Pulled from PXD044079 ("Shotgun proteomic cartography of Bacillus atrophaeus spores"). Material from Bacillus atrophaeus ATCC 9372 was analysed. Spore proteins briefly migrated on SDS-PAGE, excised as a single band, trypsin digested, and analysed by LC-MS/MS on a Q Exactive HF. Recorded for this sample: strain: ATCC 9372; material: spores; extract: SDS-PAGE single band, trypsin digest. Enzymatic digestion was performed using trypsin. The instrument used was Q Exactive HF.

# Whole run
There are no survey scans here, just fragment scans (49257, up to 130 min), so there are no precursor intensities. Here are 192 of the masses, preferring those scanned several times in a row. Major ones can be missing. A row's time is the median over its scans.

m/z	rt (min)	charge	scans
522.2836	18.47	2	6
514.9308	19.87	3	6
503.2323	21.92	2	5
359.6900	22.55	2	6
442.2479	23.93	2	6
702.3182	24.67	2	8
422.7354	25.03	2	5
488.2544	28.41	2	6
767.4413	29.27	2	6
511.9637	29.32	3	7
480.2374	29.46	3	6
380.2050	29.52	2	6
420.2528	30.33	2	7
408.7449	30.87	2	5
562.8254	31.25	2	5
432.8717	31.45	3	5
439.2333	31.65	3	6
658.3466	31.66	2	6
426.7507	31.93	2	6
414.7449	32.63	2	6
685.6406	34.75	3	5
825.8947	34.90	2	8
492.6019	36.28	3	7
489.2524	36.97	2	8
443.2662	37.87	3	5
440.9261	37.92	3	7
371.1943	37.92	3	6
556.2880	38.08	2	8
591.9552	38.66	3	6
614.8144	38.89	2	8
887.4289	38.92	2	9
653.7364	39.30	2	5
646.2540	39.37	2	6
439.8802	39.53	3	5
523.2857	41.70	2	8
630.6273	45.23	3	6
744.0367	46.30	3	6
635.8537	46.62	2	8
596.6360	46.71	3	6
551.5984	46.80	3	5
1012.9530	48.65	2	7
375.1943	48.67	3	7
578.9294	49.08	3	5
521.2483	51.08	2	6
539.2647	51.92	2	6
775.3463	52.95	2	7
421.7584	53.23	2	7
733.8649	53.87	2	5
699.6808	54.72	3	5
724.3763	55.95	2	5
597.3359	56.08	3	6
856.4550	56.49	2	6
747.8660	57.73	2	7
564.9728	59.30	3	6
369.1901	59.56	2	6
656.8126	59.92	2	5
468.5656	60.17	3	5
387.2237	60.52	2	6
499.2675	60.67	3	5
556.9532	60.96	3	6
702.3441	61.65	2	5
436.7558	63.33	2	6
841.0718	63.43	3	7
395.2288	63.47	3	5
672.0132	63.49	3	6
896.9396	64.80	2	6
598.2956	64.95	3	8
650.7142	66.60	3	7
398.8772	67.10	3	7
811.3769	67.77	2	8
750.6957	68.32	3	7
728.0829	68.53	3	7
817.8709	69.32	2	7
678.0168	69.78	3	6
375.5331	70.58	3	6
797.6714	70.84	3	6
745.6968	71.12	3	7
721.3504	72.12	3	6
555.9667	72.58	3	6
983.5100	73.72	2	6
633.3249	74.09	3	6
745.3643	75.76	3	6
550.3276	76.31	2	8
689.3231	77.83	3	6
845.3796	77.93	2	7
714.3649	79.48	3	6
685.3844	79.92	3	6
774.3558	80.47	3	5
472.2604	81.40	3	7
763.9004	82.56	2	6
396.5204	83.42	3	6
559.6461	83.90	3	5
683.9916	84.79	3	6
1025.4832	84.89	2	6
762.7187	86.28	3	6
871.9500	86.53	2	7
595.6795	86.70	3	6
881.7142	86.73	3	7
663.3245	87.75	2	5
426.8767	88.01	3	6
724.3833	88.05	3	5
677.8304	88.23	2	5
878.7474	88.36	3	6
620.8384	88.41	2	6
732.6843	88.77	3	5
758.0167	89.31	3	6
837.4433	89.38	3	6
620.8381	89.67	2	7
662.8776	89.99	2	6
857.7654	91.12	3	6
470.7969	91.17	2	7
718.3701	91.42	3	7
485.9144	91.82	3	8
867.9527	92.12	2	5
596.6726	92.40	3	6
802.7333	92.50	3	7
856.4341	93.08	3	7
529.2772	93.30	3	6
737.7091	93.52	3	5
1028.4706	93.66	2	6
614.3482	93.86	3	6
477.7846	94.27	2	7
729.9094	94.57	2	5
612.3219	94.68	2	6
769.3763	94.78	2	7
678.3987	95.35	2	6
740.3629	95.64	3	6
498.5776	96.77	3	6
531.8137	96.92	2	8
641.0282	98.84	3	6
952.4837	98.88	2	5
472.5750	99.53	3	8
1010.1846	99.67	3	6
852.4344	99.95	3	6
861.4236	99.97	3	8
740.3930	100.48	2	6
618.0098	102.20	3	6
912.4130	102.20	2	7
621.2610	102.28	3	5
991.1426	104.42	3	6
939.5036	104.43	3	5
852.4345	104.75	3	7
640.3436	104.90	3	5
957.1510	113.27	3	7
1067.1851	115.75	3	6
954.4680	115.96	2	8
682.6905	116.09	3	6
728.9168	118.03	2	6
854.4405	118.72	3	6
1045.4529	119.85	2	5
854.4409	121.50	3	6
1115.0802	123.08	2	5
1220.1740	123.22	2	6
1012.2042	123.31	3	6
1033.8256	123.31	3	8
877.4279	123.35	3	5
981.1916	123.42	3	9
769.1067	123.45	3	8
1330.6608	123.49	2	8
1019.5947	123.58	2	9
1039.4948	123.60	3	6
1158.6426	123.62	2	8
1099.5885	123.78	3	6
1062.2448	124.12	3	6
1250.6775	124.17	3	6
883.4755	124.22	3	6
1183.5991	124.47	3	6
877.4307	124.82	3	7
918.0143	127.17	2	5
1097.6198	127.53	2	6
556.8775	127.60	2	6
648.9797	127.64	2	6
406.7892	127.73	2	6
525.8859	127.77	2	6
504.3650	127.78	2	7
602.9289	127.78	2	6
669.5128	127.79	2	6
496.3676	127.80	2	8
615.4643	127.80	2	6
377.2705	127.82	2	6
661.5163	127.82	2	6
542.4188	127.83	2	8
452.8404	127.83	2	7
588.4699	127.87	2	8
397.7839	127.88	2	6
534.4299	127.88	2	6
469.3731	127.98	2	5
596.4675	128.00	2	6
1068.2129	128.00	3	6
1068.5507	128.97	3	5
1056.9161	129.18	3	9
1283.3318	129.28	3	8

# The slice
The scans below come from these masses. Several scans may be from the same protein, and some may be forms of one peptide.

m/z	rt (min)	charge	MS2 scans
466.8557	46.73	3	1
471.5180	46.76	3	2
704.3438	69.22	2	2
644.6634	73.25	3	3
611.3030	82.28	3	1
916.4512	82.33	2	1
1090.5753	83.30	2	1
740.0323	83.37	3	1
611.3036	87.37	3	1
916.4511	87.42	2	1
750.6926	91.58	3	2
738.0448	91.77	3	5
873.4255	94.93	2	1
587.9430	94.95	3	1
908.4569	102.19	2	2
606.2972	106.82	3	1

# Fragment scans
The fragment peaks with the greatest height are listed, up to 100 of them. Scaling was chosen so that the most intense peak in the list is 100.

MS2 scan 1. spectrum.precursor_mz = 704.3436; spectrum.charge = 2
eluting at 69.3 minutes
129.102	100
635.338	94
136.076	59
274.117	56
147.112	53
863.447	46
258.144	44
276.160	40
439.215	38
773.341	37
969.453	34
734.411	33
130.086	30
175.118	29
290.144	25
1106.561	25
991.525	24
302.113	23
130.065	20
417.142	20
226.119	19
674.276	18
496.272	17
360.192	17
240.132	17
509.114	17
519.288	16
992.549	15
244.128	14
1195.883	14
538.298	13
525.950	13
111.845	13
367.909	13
Match: DWDKEVPVYEK (confidence 0.99)
What each peak is: 129.102 = y1-H2O, 130.086 = y1-NH3, 136.076 = imm Y, 147.112 = y1, 244.128 = int(DK), 258.144 = y2-H2O, 274.117 = a2, 276.160 = y2, 302.113 = b2, 360.192 = int(PVY), 417.142 = b3, 439.215 = y3, 496.272 = y8++, 538.298 = y4, 635.338 = y5, 674.276 = b5, 734.411 = y6, 773.341 = b6, 863.447 = y7, 969.453 = b8, 1106.561 = y9

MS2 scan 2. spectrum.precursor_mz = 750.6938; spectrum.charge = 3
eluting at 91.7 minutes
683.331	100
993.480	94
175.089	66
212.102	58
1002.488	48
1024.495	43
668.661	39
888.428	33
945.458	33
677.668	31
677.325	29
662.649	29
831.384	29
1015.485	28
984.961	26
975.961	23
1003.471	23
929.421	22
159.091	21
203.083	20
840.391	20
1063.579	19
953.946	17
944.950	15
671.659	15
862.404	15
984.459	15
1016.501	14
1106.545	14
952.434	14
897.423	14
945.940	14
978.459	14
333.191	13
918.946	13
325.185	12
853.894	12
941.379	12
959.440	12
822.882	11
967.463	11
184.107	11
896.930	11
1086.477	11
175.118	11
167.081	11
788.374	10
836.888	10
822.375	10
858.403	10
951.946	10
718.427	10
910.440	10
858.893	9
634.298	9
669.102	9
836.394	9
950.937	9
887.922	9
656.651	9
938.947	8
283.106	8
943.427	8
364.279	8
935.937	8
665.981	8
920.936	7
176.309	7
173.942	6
Match: AMPNLSVIRPADGNETAAAWK plus a calcium ion in place of two protons (+37.947 Da), site not determined (confidence 0.40)
What each peak is: 159.091 = imm W, 175.089 = a2, 203.083 = b2, 325.185 = int(PNL), 333.191 = y2, 683.331 = y19+++, 853.894 = y16-NH3++, 862.404 = y16++, 910.440 = y17-NH3++, 918.946 = y17++, 959.440 = b19++, 975.961 = y18++, 1015.485 = y19-H2O++, 1024.495 = y19++

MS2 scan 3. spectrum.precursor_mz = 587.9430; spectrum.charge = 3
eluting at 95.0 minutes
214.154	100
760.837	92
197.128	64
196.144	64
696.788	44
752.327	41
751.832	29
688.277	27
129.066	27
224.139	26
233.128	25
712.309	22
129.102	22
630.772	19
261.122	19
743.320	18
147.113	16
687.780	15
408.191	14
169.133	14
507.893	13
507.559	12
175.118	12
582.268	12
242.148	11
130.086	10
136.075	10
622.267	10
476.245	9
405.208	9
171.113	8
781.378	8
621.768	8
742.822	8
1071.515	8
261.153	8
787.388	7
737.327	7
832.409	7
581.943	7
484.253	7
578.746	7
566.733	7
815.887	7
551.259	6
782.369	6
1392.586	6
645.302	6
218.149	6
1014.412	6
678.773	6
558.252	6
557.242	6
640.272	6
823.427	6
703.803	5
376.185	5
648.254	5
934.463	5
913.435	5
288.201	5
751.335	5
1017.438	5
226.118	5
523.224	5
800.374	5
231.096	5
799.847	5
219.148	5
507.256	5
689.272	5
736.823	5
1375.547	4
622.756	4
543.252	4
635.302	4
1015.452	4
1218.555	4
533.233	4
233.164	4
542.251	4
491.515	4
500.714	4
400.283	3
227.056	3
Match: QIPYFVGGSADLAGSNK with a calcium ion in place of two protons (+37.947 Da) (unlocalised) (confidence 0.90)
What each peak is: 129.066 = int(AG), 129.102 = y1-H2O, 130.086 = y1-NH3, 136.075 = imm Y, 147.113 = y1, 214.154 = a2, 224.139 = b2-H2O, 233.128 = int(PY-CO), 242.148 = b2, 261.122 = int(PY), 261.153 = y2, 405.208 = y4, 408.191 = int(PYF), 476.245 = y5, 484.253 = b4-H2O, 507.256 = int(PYFV), 507.559 = y15+++, 507.893 = y15+++ iso1, 557.242 = y12++, 581.943 = p-H2O+++, 582.268 = p-NH3+++, 621.768 = y13-H2O++, 622.267 = y13-NH3++, 630.772 = y13++, 703.803 = y14-NH3++, 712.309 = y14++, 751.832 = y15-H2O++, 752.327 = y15-NH3++, 760.837 = y15++, 1014.412 = y11

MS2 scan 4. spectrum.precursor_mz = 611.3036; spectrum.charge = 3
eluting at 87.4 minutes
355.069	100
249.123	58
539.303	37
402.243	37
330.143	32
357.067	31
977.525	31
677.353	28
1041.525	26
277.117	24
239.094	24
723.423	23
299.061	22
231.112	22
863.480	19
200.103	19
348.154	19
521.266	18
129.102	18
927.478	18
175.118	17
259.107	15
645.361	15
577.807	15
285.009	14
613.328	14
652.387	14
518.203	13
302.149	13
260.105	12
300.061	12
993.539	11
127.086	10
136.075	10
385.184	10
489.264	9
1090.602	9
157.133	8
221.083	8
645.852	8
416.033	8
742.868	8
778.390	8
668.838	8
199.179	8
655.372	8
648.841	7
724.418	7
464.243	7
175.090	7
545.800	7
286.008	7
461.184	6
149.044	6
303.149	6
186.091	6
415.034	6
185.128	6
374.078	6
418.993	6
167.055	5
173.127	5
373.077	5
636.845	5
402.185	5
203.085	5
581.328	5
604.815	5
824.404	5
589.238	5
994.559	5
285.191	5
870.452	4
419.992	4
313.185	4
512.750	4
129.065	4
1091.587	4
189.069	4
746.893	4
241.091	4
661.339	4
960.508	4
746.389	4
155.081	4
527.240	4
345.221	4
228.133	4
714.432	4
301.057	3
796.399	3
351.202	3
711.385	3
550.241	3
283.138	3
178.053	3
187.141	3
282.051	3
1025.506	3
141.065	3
Match: EFAMGAALNGM[+15.9949]ALHGGLR (confidence 0.99)
What each peak is: 129.065 = int(GA), 157.133 = int(AL-CO), 175.090 = int(AM-CO), 175.118 = y1, 185.128 = int(AL), 189.069 = int(MG), 200.103 = int(GAA), 203.085 = int(AM), 228.133 = int(LN), 249.123 = a2, 259.107 = b2-H2O, 260.105 = int(AMG), 277.117 = b2, 313.185 = int(GAAL), 330.143 = b3-H2O, 345.221 = y3, 348.154 = b3, 402.243 = y4, 461.184 = b4-H2O, 464.243 = y9++, 489.264 = y10-CH4SO++, 512.750 = y10-NH3++, 518.203 = b5-H2O, 521.266 = y10++, 539.303 = y5, 577.807 = y11++, 581.328 = y12-CH4SO++, 589.238 = b6-H2O, 604.815 = y12-NH3++, 613.328 = y12++, 648.841 = y13++, 652.387 = y6, 668.838 = y14-NH3++, 677.353 = y14++, 723.423 = y7, 742.868 = y15++, 746.389 = y16-CH4SO++, 746.893 = y16-CH4SO++ iso1, 778.390 = y16++, 863.480 = y9-CH4SO, 870.452 = y8, 927.478 = y9, 977.525 = y10-CH4SO, 1041.525 = y10, 1090.602 = y11-CH4SO

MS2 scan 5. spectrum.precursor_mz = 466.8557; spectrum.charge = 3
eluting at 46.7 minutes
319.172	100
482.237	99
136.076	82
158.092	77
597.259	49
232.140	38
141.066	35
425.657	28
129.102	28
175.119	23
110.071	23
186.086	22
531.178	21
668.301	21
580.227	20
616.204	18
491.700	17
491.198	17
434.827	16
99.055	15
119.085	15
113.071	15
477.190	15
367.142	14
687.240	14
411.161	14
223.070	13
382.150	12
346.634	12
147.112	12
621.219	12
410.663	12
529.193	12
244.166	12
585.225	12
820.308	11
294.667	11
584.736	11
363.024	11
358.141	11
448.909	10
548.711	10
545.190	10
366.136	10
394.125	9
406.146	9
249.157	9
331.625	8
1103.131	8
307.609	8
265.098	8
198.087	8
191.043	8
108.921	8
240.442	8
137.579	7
Match: NAADYTAADYSGR, carrying an aluminium ion in place of three protons (+23.958 Da) at an undetermined site (confidence 0.90)
What each peak is: 136.076 = imm Y, 158.092 = a2, 175.119 = y1, 186.086 = b2, 232.140 = y2, 319.172 = y3, 346.634 = y6++, 382.150 = y7++, 482.237 = y4, 621.219 = y5

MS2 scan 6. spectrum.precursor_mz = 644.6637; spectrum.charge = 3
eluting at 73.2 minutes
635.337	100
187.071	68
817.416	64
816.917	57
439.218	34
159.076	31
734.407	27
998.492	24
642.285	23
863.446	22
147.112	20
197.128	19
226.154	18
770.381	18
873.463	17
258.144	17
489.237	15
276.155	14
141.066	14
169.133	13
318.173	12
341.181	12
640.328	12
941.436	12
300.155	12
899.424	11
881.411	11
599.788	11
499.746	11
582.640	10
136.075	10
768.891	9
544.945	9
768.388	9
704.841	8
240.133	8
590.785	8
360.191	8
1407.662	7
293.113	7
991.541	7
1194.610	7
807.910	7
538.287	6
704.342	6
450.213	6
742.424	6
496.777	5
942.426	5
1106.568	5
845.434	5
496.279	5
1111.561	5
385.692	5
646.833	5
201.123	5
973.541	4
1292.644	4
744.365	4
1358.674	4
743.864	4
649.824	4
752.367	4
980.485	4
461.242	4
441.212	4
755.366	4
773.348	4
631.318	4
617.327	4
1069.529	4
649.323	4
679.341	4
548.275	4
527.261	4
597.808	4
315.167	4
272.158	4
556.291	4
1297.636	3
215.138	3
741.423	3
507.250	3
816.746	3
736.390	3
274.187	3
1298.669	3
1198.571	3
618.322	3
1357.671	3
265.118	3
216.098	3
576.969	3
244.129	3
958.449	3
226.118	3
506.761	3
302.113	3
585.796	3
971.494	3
Compared with scan 1, the neutral mass is about 524.30 Da heavier. Shared peaks include that scan's y2, y3, y4, y5, y6, y7, y8++ and y9. Moved by the same mass: that scan's b3 to 941.436 (b8 here), b5 to 1198.571 (b10 here), b6 to 1297.636 (b11 here).
Match: GELPKDWDKEVPVYEK (confidence 0.99)
What each peak is: 136.075 = imm Y, 147.112 = y1, 159.076 = a2, 169.133 = int(VP-CO), 187.071 = b2, 197.128 = int(VP), 226.154 = int(PK), 244.129 = int(KD), 258.144 = y2-H2O, 265.118 = int(YE-CO), 272.158 = a3, 276.155 = y2, 293.113 = int(YE), 300.155 = b3, 302.113 = int(DW), 318.173 = y5++, 341.181 = int(PKD), 360.191 = int(PVY), 439.218 = y3, 489.237 = int(PVYE), 496.279 = y8++, 496.777 = y8++ iso1, 527.261 = int(PKDW), 538.287 = y4, 544.945 = y13+++, 582.640 = y14+++, 590.785 = b10-H2O++, 599.788 = b10++, 617.327 = y5-H2O, 635.337 = y5, 640.328 = b6, 642.285 = int(PKDWD), 646.833 = y10++, 649.323 = b11++, 649.824 = b11++ iso1, 704.342 = y11++, 704.841 = y11++ iso1, 734.407 = y6, 768.388 = y12++, 768.891 = y12++ iso1, 770.381 = int(PKDWDK), 807.910 = y13-H2O++, 816.917 = y13++, 817.416 = y13++ iso1, 845.434 = y7-H2O, 863.446 = y7, 873.463 = y14++, 941.436 = b8, 973.541 = y8-H2O, 991.541 = y8, 1069.529 = b9, 1106.568 = y9, 1198.571 = b10, 1292.644 = y10, 1297.636 = b11, 1407.662 = y11

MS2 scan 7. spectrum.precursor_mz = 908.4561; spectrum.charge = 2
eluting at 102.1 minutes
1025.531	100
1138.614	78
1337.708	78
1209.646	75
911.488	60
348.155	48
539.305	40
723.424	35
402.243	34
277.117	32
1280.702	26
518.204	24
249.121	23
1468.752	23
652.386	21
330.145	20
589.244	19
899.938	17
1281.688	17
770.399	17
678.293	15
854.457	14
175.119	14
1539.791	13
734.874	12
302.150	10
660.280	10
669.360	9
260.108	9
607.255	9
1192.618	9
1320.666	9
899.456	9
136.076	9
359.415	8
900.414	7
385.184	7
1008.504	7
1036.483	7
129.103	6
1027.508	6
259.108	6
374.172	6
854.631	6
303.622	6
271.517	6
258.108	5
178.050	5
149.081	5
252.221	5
Against scan 4, this peptide measures about 15.99 Da lighter. Recurring here: scan 4's b2, b3, y1, y4, y5, y6 and y7. Moved by the same mass, divided by the ion's charge: that scan's y9 to 911.488, y10 to 1025.531, y14++ to 669.360, y15++ to 734.874, y16++ to 770.399.
Match: EFAMGAALNGMALHGGLR (confidence 0.99)
What each peak is: 175.119 = y1, 249.121 = a2, 259.108 = b2-H2O, 260.108 = int(AMG), 277.117 = b2, 330.145 = b3-H2O, 348.155 = b3, 402.243 = y4, 518.204 = b5-H2O, 539.305 = y5, 589.244 = b6-H2O, 607.255 = b6, 652.386 = y6, 660.280 = b7-H2O, 669.360 = y14++, 678.293 = b7, 723.424 = y7, 734.874 = y15++, 770.399 = y16++, 899.456 = p-H2O++, 899.938 = p-NH3++, 911.488 = y9, 1008.504 = y10-NH3, 1025.531 = y10, 1138.614 = y11, 1192.618 = y12-NH3, 1209.646 = y12, 1280.702 = y13, 1337.708 = y14, 1468.752 = y15, 1539.791 = y16

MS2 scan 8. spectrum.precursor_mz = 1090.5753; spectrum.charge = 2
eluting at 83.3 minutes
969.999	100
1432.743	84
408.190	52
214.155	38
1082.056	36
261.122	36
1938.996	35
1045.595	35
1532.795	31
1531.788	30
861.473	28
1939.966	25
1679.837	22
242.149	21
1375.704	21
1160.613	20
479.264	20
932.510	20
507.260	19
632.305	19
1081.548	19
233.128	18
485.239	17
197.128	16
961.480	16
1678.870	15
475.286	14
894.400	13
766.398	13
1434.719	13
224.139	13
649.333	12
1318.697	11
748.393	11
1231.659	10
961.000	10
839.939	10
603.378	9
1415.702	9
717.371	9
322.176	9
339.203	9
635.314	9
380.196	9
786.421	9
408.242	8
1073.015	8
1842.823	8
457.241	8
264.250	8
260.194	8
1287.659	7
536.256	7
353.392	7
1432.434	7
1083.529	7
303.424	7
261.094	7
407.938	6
Against scan 3, the neutral mass is about 418.33 Da heavier. The peaks in common include scan 3's b2. Shifted by that mass, divided by the ion's charge: that scan's y11 to 1432.743 (y15 here), y12++ to 766.398 (y16++ here), y13++ to 839.939 (y17++ here), y15++ to 969.999 (y19++ here).
Match: QIPYFVGGSADLAGSNKTNIK (confidence 0.99)
What each peak is: 214.155 = a2, 224.139 = b2-H2O, 233.128 = int(PY-CO), 242.149 = b2, 260.194 = y2, 261.122 = int(PY), 322.176 = b3-NH3, 339.203 = b3, 408.190 = int(PYF), 475.286 = y4, 485.239 = b4-NH3, 507.260 = int(PYFV), 603.378 = y5, 632.305 = b5-NH3, 649.333 = b5, 748.393 = b6, 766.398 = y16++, 839.939 = y17++, 861.473 = y8, 932.510 = y9, 961.000 = y19-H2O++, 961.480 = y19-NH3++, 969.999 = y19++, 1045.595 = y10, 1081.548 = p-H2O++, 1082.056 = p-NH3++, 1160.613 = y11, 1231.659 = y12, 1318.697 = y13, 1375.704 = y14, 1415.702 = y15-NH3, 1432.743 = y15, 1531.788 = y16, 1532.795 = y16 iso1, 1678.870 = y17, 1938.996 = y19

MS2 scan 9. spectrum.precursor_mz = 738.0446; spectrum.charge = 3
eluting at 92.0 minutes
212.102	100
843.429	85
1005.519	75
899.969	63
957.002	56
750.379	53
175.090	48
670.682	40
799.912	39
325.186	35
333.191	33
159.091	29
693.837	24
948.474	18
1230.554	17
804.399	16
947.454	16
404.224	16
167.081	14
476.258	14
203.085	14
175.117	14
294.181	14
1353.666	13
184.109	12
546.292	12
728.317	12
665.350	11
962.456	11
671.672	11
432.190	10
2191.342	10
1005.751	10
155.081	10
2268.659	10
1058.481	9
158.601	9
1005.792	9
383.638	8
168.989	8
Match: AMPNLSVIRPADGNETAAAWK (confidence 0.99)
What each peak is: 159.091 = imm W, 175.090 = a2, 184.109 = int(PN-CO), 203.085 = b2, 212.102 = int(PN), 325.186 = int(PNL), 333.191 = y2, 404.224 = y3, 670.682 = y19+++, 693.837 = y13++, 750.379 = y14++, 799.912 = y15++, 843.429 = y16++, 899.969 = y17++, 947.454 = y9, 948.474 = y18-NH3++, 957.002 = y18++, 1005.519 = y19++, 1230.554 = y12

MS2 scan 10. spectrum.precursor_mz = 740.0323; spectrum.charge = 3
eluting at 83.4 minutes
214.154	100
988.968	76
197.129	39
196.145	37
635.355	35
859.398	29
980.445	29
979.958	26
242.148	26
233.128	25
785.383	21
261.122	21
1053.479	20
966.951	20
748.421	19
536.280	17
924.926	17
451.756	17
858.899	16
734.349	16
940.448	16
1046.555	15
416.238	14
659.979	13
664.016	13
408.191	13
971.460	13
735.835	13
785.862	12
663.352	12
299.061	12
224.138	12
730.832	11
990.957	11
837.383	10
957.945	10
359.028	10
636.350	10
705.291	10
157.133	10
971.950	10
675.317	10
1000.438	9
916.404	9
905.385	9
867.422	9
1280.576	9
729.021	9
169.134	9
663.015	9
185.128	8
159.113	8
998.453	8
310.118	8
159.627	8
Match: QIPYFVGGSADLAGSNKTNIK with a calcium ion in place of two protons (+37.947 Da) (unlocalised) (confidence 0.40)
What each peak is: 214.154 = a2, 224.138 = b2-H2O, 242.148 = b2, 408.191 = int(PYF), 734.349 = p-NH3+++, 735.835 = y15++, 785.383 = y16++, 858.899 = y17++, 859.398 = y17++ iso1, 940.448 = y18++, 979.958 = b19++, 980.445 = y19-NH3++, 988.968 = y19++

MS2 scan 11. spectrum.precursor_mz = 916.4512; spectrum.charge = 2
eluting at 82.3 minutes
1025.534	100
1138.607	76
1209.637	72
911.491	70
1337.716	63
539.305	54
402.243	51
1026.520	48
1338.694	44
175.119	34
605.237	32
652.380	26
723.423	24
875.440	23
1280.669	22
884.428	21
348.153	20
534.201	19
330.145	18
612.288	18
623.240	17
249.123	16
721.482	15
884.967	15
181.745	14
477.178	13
Same neutral mass as scan 4, in a different charge state, but 5 min earlier. A modification may sit on another residue here, which would move the fragments between the two sites. Recurring here: that scan's b3, y1, y4, y5, y6 and y7.
Match: EFAM[+15.9949]GAALNGMALHGGLR (confidence 0.99)
What each peak is: 175.119 = y1, 249.123 = a2, 330.145 = b3-H2O, 348.153 = b3, 402.243 = y4, 477.178 = b4-H2O, 534.201 = b5-H2O, 539.305 = y5, 605.237 = b6-H2O, 623.240 = b6, 652.380 = y6, 723.423 = y7, 911.491 = y9, 1025.534 = y10, 1138.607 = y11, 1209.637 = y12, 1280.669 = y13, 1337.716 = y14

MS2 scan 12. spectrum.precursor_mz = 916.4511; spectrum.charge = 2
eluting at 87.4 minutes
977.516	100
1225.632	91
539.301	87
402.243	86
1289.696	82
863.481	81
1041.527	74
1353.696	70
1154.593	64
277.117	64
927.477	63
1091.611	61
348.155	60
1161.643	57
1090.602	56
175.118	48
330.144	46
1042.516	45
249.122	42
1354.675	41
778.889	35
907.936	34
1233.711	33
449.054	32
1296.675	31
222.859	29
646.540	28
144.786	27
The same precursor as scan 11, but 5 min later. A modification may sit on another residue here, which would move the fragments between the two sites. Recurring here: that scan's b3, y1, y4 and y5.
Match: EFAMGAALNGM[+15.9949]ALHGGLR (confidence 0.99)
What each peak is: 175.118 = y1, 249.122 = a2, 277.117 = b2, 330.144 = b3-H2O, 348.155 = b3, 402.243 = y4, 539.301 = y5, 863.481 = y9-CH4SO, 907.936 = p-NH3++, 927.477 = y9, 977.516 = y10-CH4SO, 1041.527 = y10, 1090.602 = y11-CH4SO, 1091.611 = y11-CH4SO iso1, 1154.593 = y11, 1161.643 = y12-CH4SO, 1225.632 = y12, 1289.696 = y14-CH4SO, 1296.675 = y13, 1353.696 = y14

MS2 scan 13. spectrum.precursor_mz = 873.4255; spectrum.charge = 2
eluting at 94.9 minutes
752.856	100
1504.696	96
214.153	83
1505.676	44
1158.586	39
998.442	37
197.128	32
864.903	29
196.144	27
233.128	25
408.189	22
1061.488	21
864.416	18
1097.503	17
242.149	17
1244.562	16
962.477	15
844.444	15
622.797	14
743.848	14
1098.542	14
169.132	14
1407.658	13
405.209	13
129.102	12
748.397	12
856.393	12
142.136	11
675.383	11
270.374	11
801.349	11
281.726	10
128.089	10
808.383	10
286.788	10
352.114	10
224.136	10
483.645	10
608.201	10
Match: QIPYFVGGSADLAGSNK + a sodium ion in place of a proton (+21.982 Da) (site open) (confidence 0.40)
What each peak is: 129.102 = y1-H2O, 214.153 = a2, 224.136 = b2-H2O, 242.149 = b2, 405.209 = y4, 408.189 = int(PYF), 622.797 = y13++, 743.848 = y15-H2O++, 748.397 = b6, 752.856 = y15++, 844.444 = b8-H2O, 864.416 = p-H2O++, 864.903 = p-NH3++, 998.442 = y11, 1097.503 = y12, 1244.562 = y13, 1407.658 = y14, 1504.696 = y15

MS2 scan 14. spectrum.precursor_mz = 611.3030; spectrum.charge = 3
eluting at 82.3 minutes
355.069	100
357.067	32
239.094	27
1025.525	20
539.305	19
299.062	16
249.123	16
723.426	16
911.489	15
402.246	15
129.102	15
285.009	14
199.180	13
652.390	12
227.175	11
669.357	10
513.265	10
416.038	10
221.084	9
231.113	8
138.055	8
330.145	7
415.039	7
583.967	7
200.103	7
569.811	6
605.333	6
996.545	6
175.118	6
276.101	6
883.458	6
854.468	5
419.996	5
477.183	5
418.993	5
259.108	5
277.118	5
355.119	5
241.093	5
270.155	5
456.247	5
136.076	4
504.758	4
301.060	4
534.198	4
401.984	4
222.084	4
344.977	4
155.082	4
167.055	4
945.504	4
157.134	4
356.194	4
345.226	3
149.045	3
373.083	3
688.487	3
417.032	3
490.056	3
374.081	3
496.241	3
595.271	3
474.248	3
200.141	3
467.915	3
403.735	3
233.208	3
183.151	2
The same neutral mass as scan 12, in a different charge state, but 5 min earlier. A modification may sit on another residue here, which would move the fragments between the two sites. Shared peaks include scan 12's b2, y1, y4 and y5.
Match: EFAM[+15.9949]GAALNGMALHGGLR (confidence 0.99)
What each peak is: 175.118 = y1, 200.103 = int(GAA), 249.123 = a2, 259.108 = b2-H2O, 270.155 = y5++, 276.101 = int(AM[+15.9949]G), 277.118 = b2, 330.145 = b3-H2O, 345.226 = y3, 356.194 = int(ALNG), 402.246 = y4, 456.247 = y9++, 477.183 = b4-H2O, 504.758 = y10-NH3++, 513.265 = y10++, 534.198 = b5-H2O, 539.305 = y5, 569.811 = y11++, 605.333 = y12++, 652.390 = y6, 669.357 = y14++, 723.426 = y7, 854.468 = y8, 911.489 = y9, 1025.525 = y10

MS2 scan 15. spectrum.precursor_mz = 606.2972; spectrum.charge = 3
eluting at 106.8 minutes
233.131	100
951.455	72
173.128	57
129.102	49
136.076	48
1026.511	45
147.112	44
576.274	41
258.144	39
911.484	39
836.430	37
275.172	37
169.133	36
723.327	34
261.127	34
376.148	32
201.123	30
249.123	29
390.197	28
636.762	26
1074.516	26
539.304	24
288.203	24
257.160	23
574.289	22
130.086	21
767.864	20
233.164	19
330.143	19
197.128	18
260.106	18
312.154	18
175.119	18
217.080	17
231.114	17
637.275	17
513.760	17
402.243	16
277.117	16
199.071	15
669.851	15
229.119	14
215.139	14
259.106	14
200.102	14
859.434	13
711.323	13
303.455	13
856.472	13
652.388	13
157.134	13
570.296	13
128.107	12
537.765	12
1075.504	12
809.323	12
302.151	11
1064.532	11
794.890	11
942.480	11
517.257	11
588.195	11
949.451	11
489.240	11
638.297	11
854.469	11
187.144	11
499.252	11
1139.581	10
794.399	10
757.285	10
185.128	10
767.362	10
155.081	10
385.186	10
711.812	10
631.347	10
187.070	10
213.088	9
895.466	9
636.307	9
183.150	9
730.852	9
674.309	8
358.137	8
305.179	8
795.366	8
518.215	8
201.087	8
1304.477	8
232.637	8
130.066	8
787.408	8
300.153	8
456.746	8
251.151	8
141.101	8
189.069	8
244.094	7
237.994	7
Against scan 7, this peptide measures about 0.97 Da heavier. Recurring here: scan 7's b2, y1, y4, y5, y6 and y9. Moved by the same mass, divided by the ion's charge: that scan's y10 to 1026.511, y11 to 1139.581, y14++ to 669.851.
Match: EFAMGAALN[+0.9840]GMALHGGLR (confidence 0.99)
What each peak is: 175.119 = y1, 249.123 = a2, 259.106 = b2-H2O, 277.117 = b2, 288.203 = y2, 330.143 = b3-H2O, 402.243 = y4, 513.760 = y10++, 518.215 = b5-H2O, 539.304 = y5, 570.296 = y11++, 652.388 = y6, 669.851 = y14++, 854.469 = y8, 911.484 = y9, 1026.511 = y10, 1139.581 = y11

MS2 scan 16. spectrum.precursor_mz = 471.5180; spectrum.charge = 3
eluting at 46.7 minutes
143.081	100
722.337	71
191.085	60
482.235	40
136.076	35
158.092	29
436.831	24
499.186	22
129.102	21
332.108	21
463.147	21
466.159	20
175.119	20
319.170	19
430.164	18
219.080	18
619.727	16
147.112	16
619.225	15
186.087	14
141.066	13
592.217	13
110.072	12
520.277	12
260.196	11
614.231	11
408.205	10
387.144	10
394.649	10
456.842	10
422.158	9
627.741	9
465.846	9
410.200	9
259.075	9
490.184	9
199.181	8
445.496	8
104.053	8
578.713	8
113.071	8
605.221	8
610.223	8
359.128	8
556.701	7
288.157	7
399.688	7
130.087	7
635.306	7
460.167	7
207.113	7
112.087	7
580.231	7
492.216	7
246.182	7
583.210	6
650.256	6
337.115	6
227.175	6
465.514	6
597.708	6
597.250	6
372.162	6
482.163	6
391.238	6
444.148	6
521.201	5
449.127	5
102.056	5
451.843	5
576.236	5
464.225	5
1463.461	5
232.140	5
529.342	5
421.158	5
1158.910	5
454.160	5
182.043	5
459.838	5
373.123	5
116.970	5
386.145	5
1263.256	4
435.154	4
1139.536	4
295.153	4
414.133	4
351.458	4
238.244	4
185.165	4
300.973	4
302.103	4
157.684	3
Relative to scan 5, the neutral mass is about 13.99 Da heavier. Shared peaks include scan 5's b2, y1, y2, y3 and y4.
Match: NAADYTAADYSGR, carrying a calcium ion in place of two protons (+37.947 Da) at an undetermined site (confidence 0.90)
What each peak is: 112.087 = imm R-NH3, 136.076 = imm Y, 158.092 = a2, 175.119 = y1, 186.087 = b2, 232.140 = y2, 319.170 = y3, 386.145 = y10+++, 464.225 = y4-H2O, 465.514 = p-H2O+++, 465.846 = p-NH3+++, 482.235 = y4, 521.201 = y9++, 578.713 = y10++, 605.221 = y11-H2O++, 614.231 = y11++

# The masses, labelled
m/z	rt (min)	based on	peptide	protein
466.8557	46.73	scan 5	NAADYTAADYSGR with an aluminium ion in place of three protons (+23.958 Da); the site is not settled	Transketolase (A0ABM5LWU4)
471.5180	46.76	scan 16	NAADYTAADYSGR + a calcium ion in place of two protons (+37.947 Da) (site open)	Transketolase (A0ABM5LWU4)
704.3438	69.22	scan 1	DWDKEVPVYEK	Transketolase (A0ABM5LWU4)
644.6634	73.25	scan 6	GELPKDWDKEVPVYEK	Transketolase (A0ABM5LWU4)
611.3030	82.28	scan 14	EFAM[+15.9949]GAALNGMALHGGLR	Transketolase (A0ABM5LWU4)
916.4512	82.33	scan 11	EFAM[+15.9949]GAALNGMALHGGLR	Transketolase (A0ABM5LWU4)
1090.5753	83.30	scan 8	QIPYFVGGSADLAGSNKTNIK	Transketolase (A0ABM5LWU4)
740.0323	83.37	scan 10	QIPYFVGGSADLAGSNKTNIK with a calcium ion in place of two protons (+37.947 Da); the site is not settled (only a guess)	Transketolase (A0ABM5LWU4), if the peptide is right
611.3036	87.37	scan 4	EFAMGAALNGM[+15.9949]ALHGGLR	Transketolase (A0ABM5LWU4)
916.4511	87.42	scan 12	EFAMGAALNGM[+15.9949]ALHGGLR	Transketolase (A0ABM5LWU4)
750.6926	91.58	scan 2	AMPNLSVIRPADGNETAAAWK + a calcium ion in place of two protons (+37.947 Da) (site open) (only a guess)	Transketolase (A0ABM5LWU4), if the peptide is right
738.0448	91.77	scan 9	AMPNLSVIRPADGNETAAAWK	Transketolase (A0ABM5LWU4)
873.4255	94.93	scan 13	QIPYFVGGSADLAGSNK + a sodium ion in place of a proton (+21.982 Da) (site open) (only a guess)	Transketolase (A0ABM5LWU4), if the peptide is right
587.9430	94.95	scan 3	QIPYFVGGSADLAGSNK, carrying a calcium ion in place of two protons (+37.947 Da) at an undetermined site	Transketolase (A0ABM5LWU4)
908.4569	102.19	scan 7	EFAMGAALNGMALHGGLR	Transketolase (A0ABM5LWU4)
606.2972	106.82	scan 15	EFAMGAALN[+0.9840]GMALHGGLR	Transketolase (A0ABM5LWU4)

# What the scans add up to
- Scans 1, 3, 4, 5, 6, 7, 8, 9, 11, 12, 14, 15 and 16: 7 peptides of Transketolase (BATR1942_06975, A0ABM5LWU4). These scans cover residues 335-350, 370-403, 411-428 and 484-504 of its 667 residues. Scans 2, 10 and 13 may belong here too.